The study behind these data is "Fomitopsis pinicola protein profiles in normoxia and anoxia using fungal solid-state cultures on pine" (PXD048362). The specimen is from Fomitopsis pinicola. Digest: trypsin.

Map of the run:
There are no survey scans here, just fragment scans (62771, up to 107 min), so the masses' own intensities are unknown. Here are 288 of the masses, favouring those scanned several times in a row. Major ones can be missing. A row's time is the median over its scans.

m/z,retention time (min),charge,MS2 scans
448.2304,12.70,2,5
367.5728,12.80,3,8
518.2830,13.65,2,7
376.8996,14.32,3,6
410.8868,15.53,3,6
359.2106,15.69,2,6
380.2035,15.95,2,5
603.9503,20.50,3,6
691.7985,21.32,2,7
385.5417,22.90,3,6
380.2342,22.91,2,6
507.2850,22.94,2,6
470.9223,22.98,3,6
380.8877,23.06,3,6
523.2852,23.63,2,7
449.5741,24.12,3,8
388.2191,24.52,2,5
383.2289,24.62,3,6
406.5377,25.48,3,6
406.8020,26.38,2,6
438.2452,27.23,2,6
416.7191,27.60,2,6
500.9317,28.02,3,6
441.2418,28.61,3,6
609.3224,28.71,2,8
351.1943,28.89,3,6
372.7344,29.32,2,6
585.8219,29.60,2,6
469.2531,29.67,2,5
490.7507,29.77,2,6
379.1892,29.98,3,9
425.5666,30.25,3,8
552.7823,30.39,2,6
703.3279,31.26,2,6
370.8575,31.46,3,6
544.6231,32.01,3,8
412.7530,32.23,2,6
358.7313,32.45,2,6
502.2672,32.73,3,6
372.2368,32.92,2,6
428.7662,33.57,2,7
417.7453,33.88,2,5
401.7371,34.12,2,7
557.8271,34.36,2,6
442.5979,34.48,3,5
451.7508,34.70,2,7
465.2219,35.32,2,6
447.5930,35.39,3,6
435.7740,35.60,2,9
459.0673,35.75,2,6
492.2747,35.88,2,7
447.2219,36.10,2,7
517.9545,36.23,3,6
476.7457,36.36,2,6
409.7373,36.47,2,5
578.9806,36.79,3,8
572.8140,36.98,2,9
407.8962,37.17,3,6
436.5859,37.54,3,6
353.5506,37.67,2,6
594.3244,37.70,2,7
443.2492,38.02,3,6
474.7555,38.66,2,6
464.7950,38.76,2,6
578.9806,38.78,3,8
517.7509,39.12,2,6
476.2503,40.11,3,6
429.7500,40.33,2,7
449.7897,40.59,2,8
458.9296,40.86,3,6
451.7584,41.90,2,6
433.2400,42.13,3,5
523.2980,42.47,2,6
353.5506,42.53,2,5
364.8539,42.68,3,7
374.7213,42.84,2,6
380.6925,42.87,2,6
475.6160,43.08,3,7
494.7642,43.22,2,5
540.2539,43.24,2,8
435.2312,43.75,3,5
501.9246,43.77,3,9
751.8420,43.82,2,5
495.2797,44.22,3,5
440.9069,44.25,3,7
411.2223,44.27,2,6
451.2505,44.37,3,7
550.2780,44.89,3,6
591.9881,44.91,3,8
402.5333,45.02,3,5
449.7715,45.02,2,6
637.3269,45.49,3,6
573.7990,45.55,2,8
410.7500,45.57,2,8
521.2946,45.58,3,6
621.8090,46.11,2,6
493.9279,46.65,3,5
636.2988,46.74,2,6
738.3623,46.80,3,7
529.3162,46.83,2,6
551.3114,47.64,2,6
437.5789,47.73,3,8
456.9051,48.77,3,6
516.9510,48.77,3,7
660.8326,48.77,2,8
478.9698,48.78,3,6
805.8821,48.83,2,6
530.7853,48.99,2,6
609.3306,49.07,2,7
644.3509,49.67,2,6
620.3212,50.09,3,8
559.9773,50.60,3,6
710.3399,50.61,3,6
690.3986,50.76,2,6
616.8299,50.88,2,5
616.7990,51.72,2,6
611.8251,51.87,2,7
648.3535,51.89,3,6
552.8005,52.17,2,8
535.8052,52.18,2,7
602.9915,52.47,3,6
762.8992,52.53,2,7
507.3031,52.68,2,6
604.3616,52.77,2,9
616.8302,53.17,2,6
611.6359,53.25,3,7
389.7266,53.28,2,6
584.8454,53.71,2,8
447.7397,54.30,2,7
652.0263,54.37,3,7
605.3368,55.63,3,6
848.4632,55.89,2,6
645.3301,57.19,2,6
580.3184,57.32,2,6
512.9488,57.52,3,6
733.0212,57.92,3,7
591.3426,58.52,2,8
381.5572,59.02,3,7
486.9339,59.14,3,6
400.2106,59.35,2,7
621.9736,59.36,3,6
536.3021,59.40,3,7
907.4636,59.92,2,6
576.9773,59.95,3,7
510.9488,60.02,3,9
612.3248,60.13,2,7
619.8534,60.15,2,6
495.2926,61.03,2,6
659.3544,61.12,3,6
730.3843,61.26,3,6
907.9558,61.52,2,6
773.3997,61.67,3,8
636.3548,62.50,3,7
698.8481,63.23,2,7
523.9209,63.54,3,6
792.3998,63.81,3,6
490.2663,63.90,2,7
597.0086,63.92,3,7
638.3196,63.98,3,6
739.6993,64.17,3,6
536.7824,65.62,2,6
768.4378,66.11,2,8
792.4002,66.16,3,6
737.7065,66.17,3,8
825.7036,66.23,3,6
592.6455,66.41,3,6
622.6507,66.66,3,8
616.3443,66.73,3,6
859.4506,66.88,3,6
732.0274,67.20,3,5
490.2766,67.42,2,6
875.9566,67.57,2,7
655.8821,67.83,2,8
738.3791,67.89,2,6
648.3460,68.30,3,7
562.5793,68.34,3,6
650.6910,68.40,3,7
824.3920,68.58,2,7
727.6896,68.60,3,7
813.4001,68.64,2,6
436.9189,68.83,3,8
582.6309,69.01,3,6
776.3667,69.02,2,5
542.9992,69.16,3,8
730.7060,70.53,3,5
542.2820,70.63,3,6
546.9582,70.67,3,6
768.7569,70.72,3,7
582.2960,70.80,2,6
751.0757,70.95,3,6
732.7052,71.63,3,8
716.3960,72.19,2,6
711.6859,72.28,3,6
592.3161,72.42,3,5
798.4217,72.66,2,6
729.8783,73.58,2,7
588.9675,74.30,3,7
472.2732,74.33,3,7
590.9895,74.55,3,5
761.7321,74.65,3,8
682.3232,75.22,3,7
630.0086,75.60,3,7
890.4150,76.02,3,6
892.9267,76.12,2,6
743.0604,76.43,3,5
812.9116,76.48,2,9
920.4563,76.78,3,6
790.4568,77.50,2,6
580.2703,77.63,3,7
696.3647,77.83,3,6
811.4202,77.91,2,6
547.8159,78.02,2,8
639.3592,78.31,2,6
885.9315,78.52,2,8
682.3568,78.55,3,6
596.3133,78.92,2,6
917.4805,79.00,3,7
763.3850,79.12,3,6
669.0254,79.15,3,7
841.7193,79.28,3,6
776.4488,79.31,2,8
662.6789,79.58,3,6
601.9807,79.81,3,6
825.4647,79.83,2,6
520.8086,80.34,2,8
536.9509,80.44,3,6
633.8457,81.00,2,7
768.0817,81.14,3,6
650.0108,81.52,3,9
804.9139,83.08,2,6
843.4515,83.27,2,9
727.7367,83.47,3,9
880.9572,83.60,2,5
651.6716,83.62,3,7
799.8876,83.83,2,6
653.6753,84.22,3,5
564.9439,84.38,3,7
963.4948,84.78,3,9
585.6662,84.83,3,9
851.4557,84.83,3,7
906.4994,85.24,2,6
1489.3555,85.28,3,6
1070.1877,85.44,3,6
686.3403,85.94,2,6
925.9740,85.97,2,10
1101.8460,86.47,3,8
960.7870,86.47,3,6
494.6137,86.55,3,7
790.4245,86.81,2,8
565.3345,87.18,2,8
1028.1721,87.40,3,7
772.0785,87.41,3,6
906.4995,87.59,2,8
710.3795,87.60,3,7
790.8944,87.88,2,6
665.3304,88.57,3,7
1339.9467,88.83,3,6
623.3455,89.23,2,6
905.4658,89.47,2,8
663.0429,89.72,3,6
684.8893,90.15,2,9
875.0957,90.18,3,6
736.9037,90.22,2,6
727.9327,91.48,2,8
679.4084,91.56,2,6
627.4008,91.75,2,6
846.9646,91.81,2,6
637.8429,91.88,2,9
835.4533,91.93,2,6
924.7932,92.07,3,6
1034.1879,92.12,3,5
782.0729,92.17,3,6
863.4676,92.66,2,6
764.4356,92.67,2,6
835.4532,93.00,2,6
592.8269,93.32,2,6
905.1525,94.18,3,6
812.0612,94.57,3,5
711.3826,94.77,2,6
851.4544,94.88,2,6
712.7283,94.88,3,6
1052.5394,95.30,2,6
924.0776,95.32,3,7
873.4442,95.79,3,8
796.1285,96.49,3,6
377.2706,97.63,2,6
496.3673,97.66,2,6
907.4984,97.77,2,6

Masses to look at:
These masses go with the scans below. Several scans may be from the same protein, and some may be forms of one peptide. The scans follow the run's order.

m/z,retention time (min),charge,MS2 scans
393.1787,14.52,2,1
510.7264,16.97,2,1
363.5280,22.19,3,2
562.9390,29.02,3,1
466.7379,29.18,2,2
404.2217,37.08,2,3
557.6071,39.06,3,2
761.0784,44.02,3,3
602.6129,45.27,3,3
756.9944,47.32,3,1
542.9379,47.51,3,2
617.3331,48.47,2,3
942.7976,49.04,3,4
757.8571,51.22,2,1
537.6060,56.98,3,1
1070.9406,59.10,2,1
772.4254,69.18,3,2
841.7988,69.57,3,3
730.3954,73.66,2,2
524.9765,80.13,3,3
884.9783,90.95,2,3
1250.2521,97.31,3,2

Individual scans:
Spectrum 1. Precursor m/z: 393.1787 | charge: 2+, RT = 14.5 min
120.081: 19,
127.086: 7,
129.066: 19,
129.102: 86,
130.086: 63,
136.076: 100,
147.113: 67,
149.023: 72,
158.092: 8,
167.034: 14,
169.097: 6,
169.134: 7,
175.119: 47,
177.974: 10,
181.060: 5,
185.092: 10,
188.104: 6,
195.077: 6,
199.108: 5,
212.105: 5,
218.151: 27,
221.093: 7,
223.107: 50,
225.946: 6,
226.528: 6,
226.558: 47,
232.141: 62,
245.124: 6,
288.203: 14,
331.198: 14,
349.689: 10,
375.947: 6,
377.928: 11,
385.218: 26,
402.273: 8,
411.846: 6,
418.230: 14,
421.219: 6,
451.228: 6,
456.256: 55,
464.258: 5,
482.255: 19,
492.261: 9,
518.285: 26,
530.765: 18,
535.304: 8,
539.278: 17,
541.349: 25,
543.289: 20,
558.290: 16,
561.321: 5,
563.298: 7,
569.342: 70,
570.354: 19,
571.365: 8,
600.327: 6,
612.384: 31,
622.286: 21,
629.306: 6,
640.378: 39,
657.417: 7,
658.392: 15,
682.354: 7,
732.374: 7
Ion assignments:
147.113,y1
331.198,y3
418.230,y4
622.286,y6
221.093,b2
129.102,y1-H2O
130.086,y1-NH3
558.290,y6-CH4SO
136.076,immonium Y
Candidates:
#1 YGM(+15.99)SPSK | 0.98
From: AAA ATPase (FOMPIDRAFT_1023434, S8FSC3, Fomitopsis schrenkii)

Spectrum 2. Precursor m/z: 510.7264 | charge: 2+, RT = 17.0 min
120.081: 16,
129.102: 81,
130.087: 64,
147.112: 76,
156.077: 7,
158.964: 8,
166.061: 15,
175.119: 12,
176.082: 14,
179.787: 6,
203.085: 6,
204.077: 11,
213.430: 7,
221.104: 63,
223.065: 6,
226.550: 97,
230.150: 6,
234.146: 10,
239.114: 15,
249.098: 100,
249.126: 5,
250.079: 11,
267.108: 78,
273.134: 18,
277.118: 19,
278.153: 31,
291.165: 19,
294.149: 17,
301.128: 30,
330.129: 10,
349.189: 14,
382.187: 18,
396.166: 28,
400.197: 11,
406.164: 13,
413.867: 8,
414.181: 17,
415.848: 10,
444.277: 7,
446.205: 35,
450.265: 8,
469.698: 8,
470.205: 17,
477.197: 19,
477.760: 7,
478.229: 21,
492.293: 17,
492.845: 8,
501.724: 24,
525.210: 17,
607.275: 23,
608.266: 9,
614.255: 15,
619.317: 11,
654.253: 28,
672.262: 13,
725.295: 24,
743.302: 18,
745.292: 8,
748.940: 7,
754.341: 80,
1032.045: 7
Ion assignments:
147.112,y1
278.153,y2
349.189,y3
478.229,y4
607.275,y5
754.341,y6
446.205,y7++
267.108,b2
414.181,b3
672.262,b5
743.302,b6
129.102,y1-H2O
130.087,y1-NH3
249.098,b2-H2O
396.166,b3-H2O
525.210,b4-H2O
654.253,b5-H2O
725.295,b6-H2O
239.114,a2
501.724,prec-H2O++
203.085,internal AM
277.118,internal FE
330.129,internal EEA
406.164,internal FEE
477.197,internal FEEA
120.081,immonium F
Candidates:
#1 EHFEEAMK | 0.99
From: AAA ATPase (FOMPIDRAFT_1023434, S8FSC3, Fomitopsis schrenkii)

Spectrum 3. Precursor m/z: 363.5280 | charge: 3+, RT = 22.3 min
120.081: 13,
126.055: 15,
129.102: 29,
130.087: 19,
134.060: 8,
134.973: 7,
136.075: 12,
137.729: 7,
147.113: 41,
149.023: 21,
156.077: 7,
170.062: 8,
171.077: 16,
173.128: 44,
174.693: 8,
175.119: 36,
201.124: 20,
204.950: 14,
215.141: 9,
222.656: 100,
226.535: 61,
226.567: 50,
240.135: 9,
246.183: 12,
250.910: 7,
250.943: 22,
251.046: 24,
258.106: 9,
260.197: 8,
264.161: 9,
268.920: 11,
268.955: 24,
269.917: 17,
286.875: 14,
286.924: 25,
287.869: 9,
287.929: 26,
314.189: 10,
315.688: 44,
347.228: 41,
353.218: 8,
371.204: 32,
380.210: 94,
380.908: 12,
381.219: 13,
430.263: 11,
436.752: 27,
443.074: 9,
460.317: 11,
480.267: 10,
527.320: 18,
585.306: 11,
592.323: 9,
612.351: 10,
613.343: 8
Ion assignments:
175.119,y1
222.656,y3++
315.688,y5++
380.210,y6++
436.752,y7++
480.267,y8++
613.343,y5-NH3
371.204,y6-H2O++
Candidates:
#1 ESIEADIRR | 0.99
From: AAA ATPase (FOMPIDRAFT_1023434, S8FSC3, Fomitopsis schrenkii)

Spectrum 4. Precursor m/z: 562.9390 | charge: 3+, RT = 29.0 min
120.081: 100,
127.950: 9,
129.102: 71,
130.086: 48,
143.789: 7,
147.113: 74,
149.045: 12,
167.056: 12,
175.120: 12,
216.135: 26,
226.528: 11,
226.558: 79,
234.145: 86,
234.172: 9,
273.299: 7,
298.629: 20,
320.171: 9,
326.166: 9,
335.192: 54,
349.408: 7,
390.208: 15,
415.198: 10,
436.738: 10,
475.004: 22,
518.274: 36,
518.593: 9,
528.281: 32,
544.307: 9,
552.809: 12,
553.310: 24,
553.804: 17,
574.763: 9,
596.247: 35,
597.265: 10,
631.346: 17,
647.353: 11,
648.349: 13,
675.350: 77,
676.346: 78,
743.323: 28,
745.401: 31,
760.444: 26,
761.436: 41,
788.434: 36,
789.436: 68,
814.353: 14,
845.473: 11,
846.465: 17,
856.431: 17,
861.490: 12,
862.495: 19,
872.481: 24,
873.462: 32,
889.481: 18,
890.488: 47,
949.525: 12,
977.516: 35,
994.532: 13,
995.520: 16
Ion assignments:
175.120,y1
390.208,y3
518.274,y4
631.346,y5
745.401,y6
873.462,y7
320.171,b2
596.247,b4
298.629,b4++
743.323,b5
814.353,b6
856.431,y7-NH3
120.081,immonium F
Candidates:
#1 RYEM(+15.99)FAQNLQQSR | 0.99
From: AAA ATPase (FOMPIDRAFT_1023434, S8FSC3, Fomitopsis schrenkii)
Likely interfering peptide: REELFITSK, charge 2, m/z 561.81; its peaks: y1 147.113, y2 234.145, y3 335.192, b4 528.281, b5 675.350, b6 788.434, b7 889.481

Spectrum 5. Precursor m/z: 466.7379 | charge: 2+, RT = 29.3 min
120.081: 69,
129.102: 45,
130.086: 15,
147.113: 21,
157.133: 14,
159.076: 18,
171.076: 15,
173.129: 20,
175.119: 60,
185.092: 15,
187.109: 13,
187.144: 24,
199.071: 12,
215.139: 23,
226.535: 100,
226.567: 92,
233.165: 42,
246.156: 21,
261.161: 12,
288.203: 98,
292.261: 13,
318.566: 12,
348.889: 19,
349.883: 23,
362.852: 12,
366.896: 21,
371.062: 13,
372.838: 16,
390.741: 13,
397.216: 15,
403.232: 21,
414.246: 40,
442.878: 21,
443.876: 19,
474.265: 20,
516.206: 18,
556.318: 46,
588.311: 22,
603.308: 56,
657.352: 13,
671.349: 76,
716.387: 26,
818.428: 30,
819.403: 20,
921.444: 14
Ion assignments:
175.119,y1
288.203,y2
403.232,y3
474.265,y4
603.308,y5
716.387,y6
199.071,b2-H2O
Candidates:
#1 ESIEADIR | 0.99
From: AAA ATPase (FOMPIDRAFT_1023434, S8FSC3, Fomitopsis schrenkii)

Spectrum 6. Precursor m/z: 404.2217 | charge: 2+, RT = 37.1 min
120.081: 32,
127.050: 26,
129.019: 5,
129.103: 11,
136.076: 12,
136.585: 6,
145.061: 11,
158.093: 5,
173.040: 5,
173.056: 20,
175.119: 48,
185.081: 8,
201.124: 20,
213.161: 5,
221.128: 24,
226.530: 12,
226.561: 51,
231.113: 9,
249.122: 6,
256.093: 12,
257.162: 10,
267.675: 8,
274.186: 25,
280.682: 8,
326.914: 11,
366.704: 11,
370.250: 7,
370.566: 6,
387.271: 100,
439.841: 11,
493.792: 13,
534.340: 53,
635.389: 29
Ion assignments:
175.119,y1
274.186,y2
387.271,y3
534.340,y4
267.675,y4++
635.389,y5
173.056,b2
158.093,y1-NH3
257.162,y2-NH3
370.250,y3-NH3
366.704,y6-H2O++
256.093,b3-H2O
145.061,a2
213.161,internal LV
221.128,internal TF-CO
231.113,internal TF-H2O
249.122,internal TF
120.081,immonium F
Candidates:
#1 GDTFLVR | 0.99
From: AAA ATPase (FOMPIDRAFT_1023434, S8FSC3, Fomitopsis schrenkii)

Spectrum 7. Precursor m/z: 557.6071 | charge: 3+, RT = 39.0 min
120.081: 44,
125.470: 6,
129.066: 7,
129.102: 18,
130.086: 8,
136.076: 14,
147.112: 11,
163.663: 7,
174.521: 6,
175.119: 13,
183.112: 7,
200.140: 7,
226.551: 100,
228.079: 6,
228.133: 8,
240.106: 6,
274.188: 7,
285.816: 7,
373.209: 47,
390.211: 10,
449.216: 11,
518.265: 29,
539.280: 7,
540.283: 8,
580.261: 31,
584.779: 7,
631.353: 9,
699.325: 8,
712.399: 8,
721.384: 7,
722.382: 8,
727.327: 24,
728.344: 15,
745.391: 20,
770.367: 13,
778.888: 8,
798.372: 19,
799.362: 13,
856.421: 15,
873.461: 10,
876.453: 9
Compared with scan 4, the neutral mass is about 16.00 Da lighter. Shared peaks include scan 4's y1, y3, y4, y5, y6 and y7. Shifted by that mass: scan 4's b4 to 580.261, b5 to 727.327, b6 to 798.372.
Ion assignments:
175.119,y1
390.211,y3
518.265,y4
631.353,y5
745.391,y6
873.461,y7
449.216,b3
580.261,b4
727.327,b5
798.372,b6
856.421,y7-NH3
770.367,a6
200.140,internal NL-CO
228.133,internal NL
120.081,immonium F
136.076,immonium Y
Candidates:
#1 RYEMFAQNLQQSR | 0.99
From: AAA ATPase (FOMPIDRAFT_1023434, S8FSC3, Fomitopsis schrenkii)

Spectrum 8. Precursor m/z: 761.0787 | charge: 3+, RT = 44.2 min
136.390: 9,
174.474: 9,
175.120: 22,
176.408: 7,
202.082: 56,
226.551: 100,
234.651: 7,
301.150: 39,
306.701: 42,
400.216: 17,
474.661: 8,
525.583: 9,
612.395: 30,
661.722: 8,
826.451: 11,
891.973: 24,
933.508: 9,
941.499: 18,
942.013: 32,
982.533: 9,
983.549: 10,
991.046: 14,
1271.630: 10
Ion assignments:
175.120,y1
612.395,y5
306.701,y5++
826.451,y15++
891.973,y16++
941.499,y17++
991.046,y18++
202.082,b2
301.150,b3
400.216,b4
982.533,y18-NH3++
Candidates:
#1 SNVVVMAATNRPNSIDPALRR | 0.90
From: AAA ATPase (FOMPIDRAFT_1023434, S8FSC3, Fomitopsis schrenkii)

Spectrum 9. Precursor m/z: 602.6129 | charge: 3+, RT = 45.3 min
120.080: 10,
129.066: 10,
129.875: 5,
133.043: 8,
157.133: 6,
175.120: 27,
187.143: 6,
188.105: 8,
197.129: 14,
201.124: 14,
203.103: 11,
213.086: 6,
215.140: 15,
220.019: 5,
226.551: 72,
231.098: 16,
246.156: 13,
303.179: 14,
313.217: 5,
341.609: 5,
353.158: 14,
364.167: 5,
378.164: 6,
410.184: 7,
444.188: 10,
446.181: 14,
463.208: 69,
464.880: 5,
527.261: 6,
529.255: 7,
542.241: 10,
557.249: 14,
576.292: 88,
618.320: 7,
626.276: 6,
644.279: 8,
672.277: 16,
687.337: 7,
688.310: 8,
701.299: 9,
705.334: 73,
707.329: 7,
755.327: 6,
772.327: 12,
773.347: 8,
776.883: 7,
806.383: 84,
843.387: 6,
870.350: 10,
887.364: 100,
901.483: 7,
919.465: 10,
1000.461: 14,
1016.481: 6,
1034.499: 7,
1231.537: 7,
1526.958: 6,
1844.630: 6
Ion assignments:
175.120,y1
303.179,y2
463.208,y3
576.292,y4
705.334,y5
806.383,y6
919.465,y7
1034.499,y8
353.158,b3
410.184,b4
557.249,b5
644.279,b6
701.299,b7
772.327,b8
887.364,b9
444.188,b9++
1000.461,b10
446.181,y3-NH3
687.337,y5-H2O
688.310,y5-NH3
1016.481,y8-H2O
626.276,b6-H2O
378.164,b8-NH3++
870.350,b9-NH3
542.241,b11-H2O++
188.105,a2
529.255,a5
129.066,internal GA
187.143,internal LT-CO
197.129,internal LT-H2O
203.103,internal TE-CO
213.086,internal TE-H2O
215.140,internal LT
231.098,internal TE
120.080,immonium F
133.043,immonium C(cam)
Candidates:
#1 NTHGFSGADLTEIC(+57.02)QR | 0.99
From: AAA ATPase (FOMPIDRAFT_1023434, S8FSC3, Fomitopsis schrenkii)

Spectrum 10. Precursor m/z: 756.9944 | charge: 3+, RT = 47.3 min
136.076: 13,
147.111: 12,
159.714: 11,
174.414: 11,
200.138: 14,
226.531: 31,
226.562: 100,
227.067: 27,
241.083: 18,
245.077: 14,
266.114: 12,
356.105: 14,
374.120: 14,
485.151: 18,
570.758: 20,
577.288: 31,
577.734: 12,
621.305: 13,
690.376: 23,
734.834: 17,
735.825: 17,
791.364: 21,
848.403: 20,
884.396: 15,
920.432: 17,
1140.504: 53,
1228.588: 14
Ion assignments:
147.111,y1
577.288,y5
690.376,y6
920.432,y8
1140.504,y10
570.758,y10++
734.834,y13++
791.364,y14++
848.403,y15++
245.077,b2
374.120,b3
227.067,b2-H2O
356.105,b3-H2O
485.151,b4-H2O
136.076,immonium Y
Candidates:
#1 EDEEANLNDVGYDDIGGC(+57.02)RK | 0.99
From: AAA ATPase (FOMPIDRAFT_1023434, S8FSC3, Fomitopsis schrenkii)

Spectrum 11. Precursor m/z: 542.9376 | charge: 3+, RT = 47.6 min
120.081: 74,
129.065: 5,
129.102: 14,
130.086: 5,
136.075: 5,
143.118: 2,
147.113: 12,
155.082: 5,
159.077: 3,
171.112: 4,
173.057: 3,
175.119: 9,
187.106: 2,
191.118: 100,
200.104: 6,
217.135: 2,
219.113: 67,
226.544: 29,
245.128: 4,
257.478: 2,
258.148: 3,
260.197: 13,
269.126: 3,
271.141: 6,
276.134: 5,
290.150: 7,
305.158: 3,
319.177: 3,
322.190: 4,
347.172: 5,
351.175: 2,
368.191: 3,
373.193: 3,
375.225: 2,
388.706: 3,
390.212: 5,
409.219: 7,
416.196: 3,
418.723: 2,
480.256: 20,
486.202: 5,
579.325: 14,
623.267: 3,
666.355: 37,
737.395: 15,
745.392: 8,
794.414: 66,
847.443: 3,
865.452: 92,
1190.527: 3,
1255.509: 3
Ion assignments:
147.113,y1
260.197,y2
375.225,y3
745.392,y6
171.112,b2
129.102,y1-H2O
130.086,y1-NH3
143.118,a2
258.148,a3
Candidates:
#1 LGDM(+15.99)VNVHPC(+57.02)LDIK | 0.90
From: AAA ATPase (FOMPIDRAFT_1023434, S8FSC3, Fomitopsis schrenkii)
Likely interfering peptide: AFAGASVASFR, charge 2, m/z 542.28; its peaks: y1 175.119, b2 219.113, b3 290.150, y2 322.190, b4 347.172, y3 409.219, y4 480.256, y5 579.325, y6 666.355, y7 737.395, y8 794.414, y9 865.452

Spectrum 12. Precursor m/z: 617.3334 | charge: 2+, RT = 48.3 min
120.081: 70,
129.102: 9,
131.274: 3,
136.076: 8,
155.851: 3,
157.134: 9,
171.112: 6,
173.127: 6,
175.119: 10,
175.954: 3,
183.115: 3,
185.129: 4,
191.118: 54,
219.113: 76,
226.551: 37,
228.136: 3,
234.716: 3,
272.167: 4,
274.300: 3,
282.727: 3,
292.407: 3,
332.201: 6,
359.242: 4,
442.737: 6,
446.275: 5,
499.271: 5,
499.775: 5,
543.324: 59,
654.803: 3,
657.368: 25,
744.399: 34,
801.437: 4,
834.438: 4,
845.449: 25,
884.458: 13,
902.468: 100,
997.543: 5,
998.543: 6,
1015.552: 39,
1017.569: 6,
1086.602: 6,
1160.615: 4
Ion assignments:
175.119,y1
359.242,y3
446.275,y4
543.324,y5
657.368,y6
744.399,y7
845.449,y8
902.468,y9
1015.552,y10
1086.602,y11
219.113,b2
332.201,b3
884.458,y9-H2O
442.737,y9-H2O++
997.543,y10-H2O
499.271,y10-H2O++
499.775,y10-NH3++
191.118,a2
157.134,internal AL-CO
171.112,internal LG
185.129,internal AL
120.081,immonium F
Candidates:
#1 FALGTSNPSALR | 0.99
From: AAA ATPase (FOMPIDRAFT_1023434, S8FSC3, Fomitopsis schrenkii)

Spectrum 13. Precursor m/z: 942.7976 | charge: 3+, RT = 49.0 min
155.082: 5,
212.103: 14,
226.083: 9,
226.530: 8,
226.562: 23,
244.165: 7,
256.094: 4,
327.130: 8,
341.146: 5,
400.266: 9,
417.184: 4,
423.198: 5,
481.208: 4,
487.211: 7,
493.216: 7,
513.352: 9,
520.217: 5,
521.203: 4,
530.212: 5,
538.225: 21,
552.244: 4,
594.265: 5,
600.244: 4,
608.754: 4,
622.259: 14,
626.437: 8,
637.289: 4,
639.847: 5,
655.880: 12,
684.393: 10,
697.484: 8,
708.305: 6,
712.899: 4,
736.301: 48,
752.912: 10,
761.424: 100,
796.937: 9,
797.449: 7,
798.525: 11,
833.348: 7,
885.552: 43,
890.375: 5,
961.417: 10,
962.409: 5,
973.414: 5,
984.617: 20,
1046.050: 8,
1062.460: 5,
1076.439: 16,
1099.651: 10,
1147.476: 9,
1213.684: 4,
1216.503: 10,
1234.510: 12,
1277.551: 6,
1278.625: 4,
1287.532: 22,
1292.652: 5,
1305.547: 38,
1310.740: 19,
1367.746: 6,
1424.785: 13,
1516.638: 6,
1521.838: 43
Ion assignments:
244.165,y2
400.266,y3
513.352,y4
626.437,y5
697.484,y6
798.525,y7
885.552,y8
984.617,y9
1099.651,y10
1213.684,y11
1310.740,y12
655.880,y12++
1367.746,y13
684.393,y13++
1424.785,y14
712.899,y14++
1521.838,y15
761.424,y15++
796.937,y16++
1046.050,y22++
341.146,b3
622.259,b6
736.301,b7
833.348,b8
417.184,b8++
890.375,b9
961.417,b10
481.208,b10++
1076.439,b11
1147.476,b12
1234.510,b13
1305.547,b14
1516.638,b17
752.912,y15-NH3++
226.083,b2-H2O
530.212,b11-NH3++
1216.503,b13-H2O
608.754,b13-H2O++
1287.532,b14-H2O
962.409,b21-H2O++
594.265,a6
708.305,a7
1277.551,a14
155.082,internal PG
212.103,internal NP
327.130,internal PND
423.198,internal PGGPN
493.216,internal PSGHN
538.225,internal PGGPND
Candidates:
#1 (+42.01)-SNPSGHNPGADASAPGGPNDVSTAILRPK | 0.99
From: AAA ATPase (FOMPIDRAFT_1023434, S8FSC3, Fomitopsis schrenkii)

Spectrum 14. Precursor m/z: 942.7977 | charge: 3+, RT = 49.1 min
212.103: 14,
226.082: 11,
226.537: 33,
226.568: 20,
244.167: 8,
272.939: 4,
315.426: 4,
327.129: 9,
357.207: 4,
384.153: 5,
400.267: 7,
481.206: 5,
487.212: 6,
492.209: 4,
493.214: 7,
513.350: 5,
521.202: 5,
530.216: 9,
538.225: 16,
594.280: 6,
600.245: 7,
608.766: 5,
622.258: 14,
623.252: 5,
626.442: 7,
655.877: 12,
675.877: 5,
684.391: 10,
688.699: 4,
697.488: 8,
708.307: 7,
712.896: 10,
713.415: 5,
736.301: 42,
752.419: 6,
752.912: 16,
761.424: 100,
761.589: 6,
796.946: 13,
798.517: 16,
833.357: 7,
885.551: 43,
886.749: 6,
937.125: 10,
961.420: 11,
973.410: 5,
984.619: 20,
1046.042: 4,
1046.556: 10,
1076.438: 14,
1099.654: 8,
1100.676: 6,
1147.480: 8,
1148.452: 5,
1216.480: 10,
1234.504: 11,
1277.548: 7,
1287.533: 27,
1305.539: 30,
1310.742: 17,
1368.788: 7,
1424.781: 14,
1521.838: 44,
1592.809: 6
The same precursor as scan 13 and at about the same time. Shared peaks include scan 13's y12++, y13++, y14, y14++, y15, y15++, y16++ and y22++.
Ion assignments:
244.167,y2
400.267,y3
513.350,y4
626.442,y5
798.517,y7
885.551,y8
984.619,y9
1099.654,y10
1310.742,y12
655.877,y12++
684.391,y13++
1424.781,y14
712.896,y14++
1521.838,y15
761.424,y15++
796.946,y16++
1046.042,y22++
622.258,b6
736.301,b7
833.357,b8
961.420,b10
481.206,b10++
1076.438,b11
1147.480,b12
1234.504,b13
1305.539,b14
675.877,y13-NH3++
752.419,y15-H2O++
752.912,y15-NH3++
226.082,b2-H2O
530.216,b11-NH3++
1216.480,b13-H2O
1287.533,b14-H2O
708.307,a7
1277.548,a14
937.125,prec-NH3+++
212.103,internal NP
327.129,internal PND
384.153,internal GPND
493.214,internal PSGHN
538.225,internal PGGPND
Candidates:
#1 (+42.01)-SNPSGHNPGADASAPGGPNDVSTAILRPK | 0.99
From: AAA ATPase (FOMPIDRAFT_1023434, S8FSC3, Fomitopsis schrenkii)

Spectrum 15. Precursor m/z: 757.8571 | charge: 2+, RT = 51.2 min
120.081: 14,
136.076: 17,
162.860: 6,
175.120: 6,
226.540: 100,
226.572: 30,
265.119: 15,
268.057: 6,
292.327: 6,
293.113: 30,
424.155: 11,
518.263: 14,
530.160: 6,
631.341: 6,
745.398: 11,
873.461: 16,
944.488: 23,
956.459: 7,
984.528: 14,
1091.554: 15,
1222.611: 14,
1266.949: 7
Against scan 7, the neutral mass is about 156.10 Da lighter. Recurring here: that scan's y1, y4, y5, y6 and y7. Shifted by that mass: that scan's b3 to 293.113 (b2 here), b4 to 424.155 (b3 here).
Ion assignments:
175.120,y1
518.263,y4
631.341,y5
745.398,y6
873.461,y7
944.488,y8
1091.554,y9
1222.611,y10
293.113,b2
424.155,b3
265.119,a2
120.081,immonium F
136.076,immonium Y
Candidates:
#1 YEMFAQNLQQSR | 0.99
From: AAA ATPase (FOMPIDRAFT_1023434, S8FSC3, Fomitopsis schrenkii)

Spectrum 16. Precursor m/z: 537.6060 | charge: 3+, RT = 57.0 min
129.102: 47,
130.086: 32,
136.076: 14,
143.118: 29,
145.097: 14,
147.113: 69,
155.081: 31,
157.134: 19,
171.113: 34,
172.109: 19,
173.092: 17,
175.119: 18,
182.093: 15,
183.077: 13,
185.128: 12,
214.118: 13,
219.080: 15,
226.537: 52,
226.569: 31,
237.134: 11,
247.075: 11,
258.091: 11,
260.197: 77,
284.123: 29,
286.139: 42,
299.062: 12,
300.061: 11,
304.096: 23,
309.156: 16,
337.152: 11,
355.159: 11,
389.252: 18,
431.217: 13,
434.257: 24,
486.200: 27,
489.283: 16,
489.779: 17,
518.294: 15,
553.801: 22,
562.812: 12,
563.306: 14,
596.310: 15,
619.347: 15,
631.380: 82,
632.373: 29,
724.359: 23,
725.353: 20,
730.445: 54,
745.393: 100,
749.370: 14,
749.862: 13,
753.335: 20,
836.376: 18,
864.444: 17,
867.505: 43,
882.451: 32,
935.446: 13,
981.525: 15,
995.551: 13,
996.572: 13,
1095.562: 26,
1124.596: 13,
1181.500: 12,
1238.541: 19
Compared with scan 11, this peptide measures about 15.99 Da lighter. Shared peaks include that scan's b2, y1, y2 and y6.
Ion assignments:
147.113,y1
260.197,y2
745.393,y6
882.451,y7
981.525,y8
1095.562,y9
749.370,y13++
171.113,b2
286.139,b3
129.102,y1-H2O
130.086,y1-NH3
864.444,y7-H2O
143.118,a2
304.096,internal GDM
486.200,internal PC(+57.02)LD
Candidates:
#1 LGDMVNVHPC(+57.02)LDIK | 0.99
From: AAA ATPase (FOMPIDRAFT_1023434, S8FSC3, Fomitopsis schrenkii)
Likely interfering peptide: QATAIEQHVLETLR, charge 3, m/z 536.96; its peaks: y1 175.119, y3 389.252, y4 518.294, y5 631.380, y6 730.445, y7 867.505

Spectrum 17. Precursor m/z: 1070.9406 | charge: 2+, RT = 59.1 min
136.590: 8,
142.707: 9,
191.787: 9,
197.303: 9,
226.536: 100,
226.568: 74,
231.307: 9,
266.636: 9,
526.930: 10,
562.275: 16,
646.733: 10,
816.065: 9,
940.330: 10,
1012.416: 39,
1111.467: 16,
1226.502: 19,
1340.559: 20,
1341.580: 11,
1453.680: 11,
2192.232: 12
Ion assignments:
562.275,y5
1012.416,y9
1111.467,y10
1226.502,y11
1340.559,y12
Candidates:
#1 EDEEANLNDVGYDDIGGC(+57.02)R | 0.90
From: AAA ATPase (FOMPIDRAFT_1023434, S8FSC3, Fomitopsis schrenkii)

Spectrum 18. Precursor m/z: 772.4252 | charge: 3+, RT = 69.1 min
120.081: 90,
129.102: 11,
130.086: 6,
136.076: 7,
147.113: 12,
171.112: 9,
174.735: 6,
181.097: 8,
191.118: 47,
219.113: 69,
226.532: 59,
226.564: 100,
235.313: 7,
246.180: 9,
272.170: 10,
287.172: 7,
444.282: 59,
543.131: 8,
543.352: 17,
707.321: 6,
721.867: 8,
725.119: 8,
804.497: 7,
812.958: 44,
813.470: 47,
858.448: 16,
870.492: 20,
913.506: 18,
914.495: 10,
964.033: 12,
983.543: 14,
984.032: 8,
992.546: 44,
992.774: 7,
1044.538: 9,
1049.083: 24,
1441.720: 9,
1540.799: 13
Ion assignments:
147.113,y1
246.180,y2
444.282,y4
543.352,y5
812.958,y15++
913.506,y17++
964.033,y18++
992.546,y19++
1049.083,y20++
219.113,b2
129.102,y1-H2O
130.086,y1-NH3
983.543,y19-H2O++
984.032,y19-NH3++
191.118,a2
171.112,internal LG
120.081,immonium F
Candidates:
#1 FALGTSNPSALRETVVEVPTVK | 0.90
From: AAA ATPase (FOMPIDRAFT_1023434, S8FSC3, Fomitopsis schrenkii)

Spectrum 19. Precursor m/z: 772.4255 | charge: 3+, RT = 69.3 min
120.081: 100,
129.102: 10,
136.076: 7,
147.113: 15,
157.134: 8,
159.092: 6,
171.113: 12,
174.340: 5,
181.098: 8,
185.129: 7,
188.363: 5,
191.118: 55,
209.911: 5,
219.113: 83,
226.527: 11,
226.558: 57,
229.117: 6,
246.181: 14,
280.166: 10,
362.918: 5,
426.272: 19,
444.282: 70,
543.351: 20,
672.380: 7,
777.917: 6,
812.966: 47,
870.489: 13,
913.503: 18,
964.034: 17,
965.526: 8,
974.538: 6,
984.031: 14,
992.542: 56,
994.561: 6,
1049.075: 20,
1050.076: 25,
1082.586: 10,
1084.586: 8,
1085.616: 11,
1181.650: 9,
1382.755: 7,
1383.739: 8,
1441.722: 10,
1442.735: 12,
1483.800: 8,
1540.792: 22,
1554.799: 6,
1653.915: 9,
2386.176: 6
The same precursor as scan 18 and at about the same time. The peaks in common include scan 18's y2, y4, y5, y15++, y17++, y18++, y19++ and y20++.
Ion assignments:
147.113,y1
246.181,y2
444.282,y4
543.351,y5
812.966,y15++
913.503,y17++
964.034,y18++
992.542,y19++
1049.075,y20++
1084.586,y21++
219.113,b2
129.102,y1-H2O
426.272,y4-H2O
984.031,y19-NH3++
191.118,a2
157.134,internal AL-CO
171.113,internal LG
185.129,internal AL
229.117,internal VE
120.081,immonium F
Candidates:
#1 FALGTSNPSALRETVVEVPTVK | 0.99
From: AAA ATPase (FOMPIDRAFT_1023434, S8FSC3, Fomitopsis schrenkii)

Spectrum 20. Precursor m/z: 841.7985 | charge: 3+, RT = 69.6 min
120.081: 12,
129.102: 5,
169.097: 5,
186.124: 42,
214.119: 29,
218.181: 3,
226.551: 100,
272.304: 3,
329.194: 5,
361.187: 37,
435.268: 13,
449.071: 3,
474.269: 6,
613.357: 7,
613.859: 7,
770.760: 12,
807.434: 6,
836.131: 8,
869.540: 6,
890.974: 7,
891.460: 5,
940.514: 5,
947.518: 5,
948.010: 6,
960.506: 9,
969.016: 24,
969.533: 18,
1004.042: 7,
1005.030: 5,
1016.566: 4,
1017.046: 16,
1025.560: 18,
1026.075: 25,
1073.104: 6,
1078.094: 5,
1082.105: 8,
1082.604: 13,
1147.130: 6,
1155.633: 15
Ion assignments:
329.194,y3
869.540,y8
435.268,y8++
613.357,y11++
940.514,y17++
969.016,y18++
1025.560,y19++
1082.105,y20++
1155.633,y21++
770.760,y21+++
214.119,b2
361.187,b3
474.269,b4
960.506,y18-NH3++
1016.566,y19-H2O++
1017.046,y19-NH3++
1073.104,y20-H2O++
1147.130,y21-NH3++
186.124,a2
836.131,prec-NH3+++
120.081,immonium F
613.859,y11++ isotope
1082.604,y20++ isotope
Candidates:
#1 NVFIIGATNRPDQIDSALLRPGR | 0.90
From: AAA ATPase (FOMPIDRAFT_1023434, S8FSC3, Fomitopsis schrenkii)

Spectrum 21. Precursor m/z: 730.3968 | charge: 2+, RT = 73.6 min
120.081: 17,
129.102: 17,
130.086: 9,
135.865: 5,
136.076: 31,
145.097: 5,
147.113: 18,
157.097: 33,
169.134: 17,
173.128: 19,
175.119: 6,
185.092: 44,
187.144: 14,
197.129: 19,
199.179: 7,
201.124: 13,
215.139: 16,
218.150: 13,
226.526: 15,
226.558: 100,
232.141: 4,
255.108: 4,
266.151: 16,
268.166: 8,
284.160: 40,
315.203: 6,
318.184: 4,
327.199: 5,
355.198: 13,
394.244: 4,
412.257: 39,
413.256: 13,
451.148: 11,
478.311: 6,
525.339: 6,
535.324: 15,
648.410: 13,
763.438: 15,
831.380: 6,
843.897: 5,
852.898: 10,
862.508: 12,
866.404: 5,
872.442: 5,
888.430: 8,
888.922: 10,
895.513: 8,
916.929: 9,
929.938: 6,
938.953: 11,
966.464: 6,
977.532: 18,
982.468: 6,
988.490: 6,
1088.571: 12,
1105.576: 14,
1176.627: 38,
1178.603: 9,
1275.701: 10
Ion assignments:
147.113,y1
218.150,y2
535.324,y5
648.410,y6
763.438,y7
862.508,y8
977.532,y9
1176.627,y11
1275.701,y12
185.092,b2
284.160,b3
355.198,b4
129.102,y1-H2O
130.086,y1-NH3
201.124,y2-NH3
1088.571,y10-NH3
266.151,b3-H2O
157.097,a2
169.134,internal PV-CO
197.129,internal PV
268.166,internal PVA
318.184,internal LGF
120.081,immonium F
Candidates:
#1 SPVAQDVDLGFLAK | 0.99
From: AAA ATPase (FOMPIDRAFT_1023434, S8FSC3, Fomitopsis schrenkii)

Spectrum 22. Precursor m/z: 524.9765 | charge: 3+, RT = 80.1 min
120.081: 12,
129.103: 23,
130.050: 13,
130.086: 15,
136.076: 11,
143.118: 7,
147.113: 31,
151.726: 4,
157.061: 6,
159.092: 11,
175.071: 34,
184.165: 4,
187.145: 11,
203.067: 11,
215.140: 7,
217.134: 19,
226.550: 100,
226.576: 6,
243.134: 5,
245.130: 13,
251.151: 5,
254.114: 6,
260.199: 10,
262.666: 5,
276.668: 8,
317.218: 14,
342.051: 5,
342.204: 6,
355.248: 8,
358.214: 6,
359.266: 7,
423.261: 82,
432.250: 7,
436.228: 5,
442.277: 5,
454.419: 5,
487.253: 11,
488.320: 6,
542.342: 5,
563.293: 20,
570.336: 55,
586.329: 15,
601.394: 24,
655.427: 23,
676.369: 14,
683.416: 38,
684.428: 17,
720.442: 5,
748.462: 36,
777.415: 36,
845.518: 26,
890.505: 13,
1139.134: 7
Ion assignments:
147.113,y1
260.199,y2
317.218,y3
432.250,y4
563.293,y5
676.369,y6
777.415,y7
890.505,y8
355.248,b3
442.277,b4
570.336,b5
683.416,b6
129.103,y1-H2O
130.086,y1-NH3
120.081,b2-NH3++
276.668,b5-H2O++
542.342,a5
655.427,a6
Candidates:
#1 RVVSQLLTLMDGLK | 0.99
From: AAA ATPase (FOMPIDRAFT_1023434, S8FSC3, Fomitopsis schrenkii)
Likely interfering peptide: DSPFLEVLK, charge 2, m/z 524.29; its peaks: b2 203.067, y3 359.266, y5 601.394, y6 748.462, y7 845.518

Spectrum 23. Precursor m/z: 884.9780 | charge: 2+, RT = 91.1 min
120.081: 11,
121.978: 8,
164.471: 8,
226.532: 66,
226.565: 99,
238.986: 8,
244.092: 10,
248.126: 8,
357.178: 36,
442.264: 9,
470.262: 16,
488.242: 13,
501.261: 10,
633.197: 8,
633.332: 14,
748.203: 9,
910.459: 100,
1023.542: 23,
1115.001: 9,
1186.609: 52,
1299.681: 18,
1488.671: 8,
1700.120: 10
Ion assignments:
488.242,y4
910.459,y8
1023.542,y9
1186.609,y10
1299.681,y11
357.178,b3
470.262,b4
442.264,a4
244.092,internal DQ
Candidates:
#1 LDQLIYIPLPDEPSR | 0.90
From: AAA ATPase (FOMPIDRAFT_1023434, S8FSC3, Fomitopsis schrenkii)

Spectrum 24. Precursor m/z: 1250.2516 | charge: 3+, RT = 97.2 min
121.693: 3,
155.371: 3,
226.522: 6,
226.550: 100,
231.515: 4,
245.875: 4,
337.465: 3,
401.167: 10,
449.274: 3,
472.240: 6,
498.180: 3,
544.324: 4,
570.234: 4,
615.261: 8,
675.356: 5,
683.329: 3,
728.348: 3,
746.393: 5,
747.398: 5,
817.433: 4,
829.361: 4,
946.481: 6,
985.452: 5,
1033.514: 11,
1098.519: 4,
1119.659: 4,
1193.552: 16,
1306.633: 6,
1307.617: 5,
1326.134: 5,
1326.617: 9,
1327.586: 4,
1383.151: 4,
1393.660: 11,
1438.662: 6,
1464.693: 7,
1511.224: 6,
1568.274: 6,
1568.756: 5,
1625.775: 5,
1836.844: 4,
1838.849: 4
Ion assignments:
544.324,y4
675.356,y5
746.393,y6
817.433,y7
946.481,y8
1033.514,y9
1193.552,y10
1306.633,y11
1393.660,y12
1464.693,y13
1836.844,y17
1326.134,y25++
1511.224,y28++
401.167,b4
615.261,b6
728.348,b7
985.452,b9
1098.519,b10
1438.662,b14-H2O
Candidates:
#1 LGDDVDLEQIAADTHGYVGSDLASLC(+57.02)SEAAMQQIR | 0.90
From: AAA ATPase (FOMPIDRAFT_1023434, S8FSC3, Fomitopsis schrenkii)

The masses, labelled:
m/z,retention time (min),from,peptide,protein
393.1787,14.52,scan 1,YGM(+15.99)SPSK,AAA ATPase (S8FSC3)
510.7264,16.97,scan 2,EHFEEAMK,AAA ATPase (S8FSC3)
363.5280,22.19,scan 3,ESIEADIRR,AAA ATPase (S8FSC3)
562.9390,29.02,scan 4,RYEM(+15.99)FAQNLQQSR,AAA ATPase (S8FSC3)
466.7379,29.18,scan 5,ESIEADIR,AAA ATPase (S8FSC3)
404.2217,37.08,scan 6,GDTFLVR,AAA ATPase (S8FSC3)
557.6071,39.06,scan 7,RYEMFAQNLQQSR,AAA ATPase (S8FSC3)
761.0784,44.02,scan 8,SNVVVMAATNRPNSIDPALRR,AAA ATPase (S8FSC3)
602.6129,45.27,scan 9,NTHGFSGADLTEIC(+57.02)QR,AAA ATPase (S8FSC3)
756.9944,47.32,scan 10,EDEEANLNDVGYDDIGGC(+57.02)RK,AAA ATPase (S8FSC3)
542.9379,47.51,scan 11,LGDM(+15.99)VNVHPC(+57.02)LDIK,AAA ATPase (S8FSC3)
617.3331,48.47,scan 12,FALGTSNPSALR,AAA ATPase (S8FSC3)
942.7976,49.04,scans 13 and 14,(+42.01)-SNPSGHNPGADASAPGGPNDVSTAILRPK,AAA ATPase (S8FSC3)
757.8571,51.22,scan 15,YEMFAQNLQQSR,AAA ATPase (S8FSC3)
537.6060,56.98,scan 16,LGDMVNVHPC(+57.02)LDIK,AAA ATPase (S8FSC3)
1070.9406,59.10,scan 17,EDEEANLNDVGYDDIGGC(+57.02)R,AAA ATPase (S8FSC3)
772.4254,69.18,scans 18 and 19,FALGTSNPSALRETVVEVPTVK,AAA ATPase (S8FSC3)
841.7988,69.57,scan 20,NVFIIGATNRPDQIDSALLRPGR,AAA ATPase (S8FSC3)
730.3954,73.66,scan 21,SPVAQDVDLGFLAK,AAA ATPase (S8FSC3)
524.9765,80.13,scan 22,RVVSQLLTLMDGLK,AAA ATPase (S8FSC3)
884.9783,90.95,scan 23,LDQLIYIPLPDEPSR,AAA ATPase (S8FSC3)
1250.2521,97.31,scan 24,LGDDVDLEQIAADTHGYVGSDLASLC(+57.02)SEAAMQQIR,AAA ATPase (S8FSC3)

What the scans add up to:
- Scans 1, 2, 3, 4, 5, 6, 7, 8, 9, 10, 11, 12, 13, 14, 15, 16, 17, 18, 19, 20, 21, 22, 23 and 24: 20 peptides of AAA ATPase (FOMPIDRAFT_1023434, S8FSC3, Fomitopsis schrenkii). These scans cover residues 2-30, 106-119, 159-165, 202-221, 333-346, 349-369, 400-434, 464-485, 516-522, 626-663, 674-703, 711-719, 753-760 and 773-785 of its 823 residues.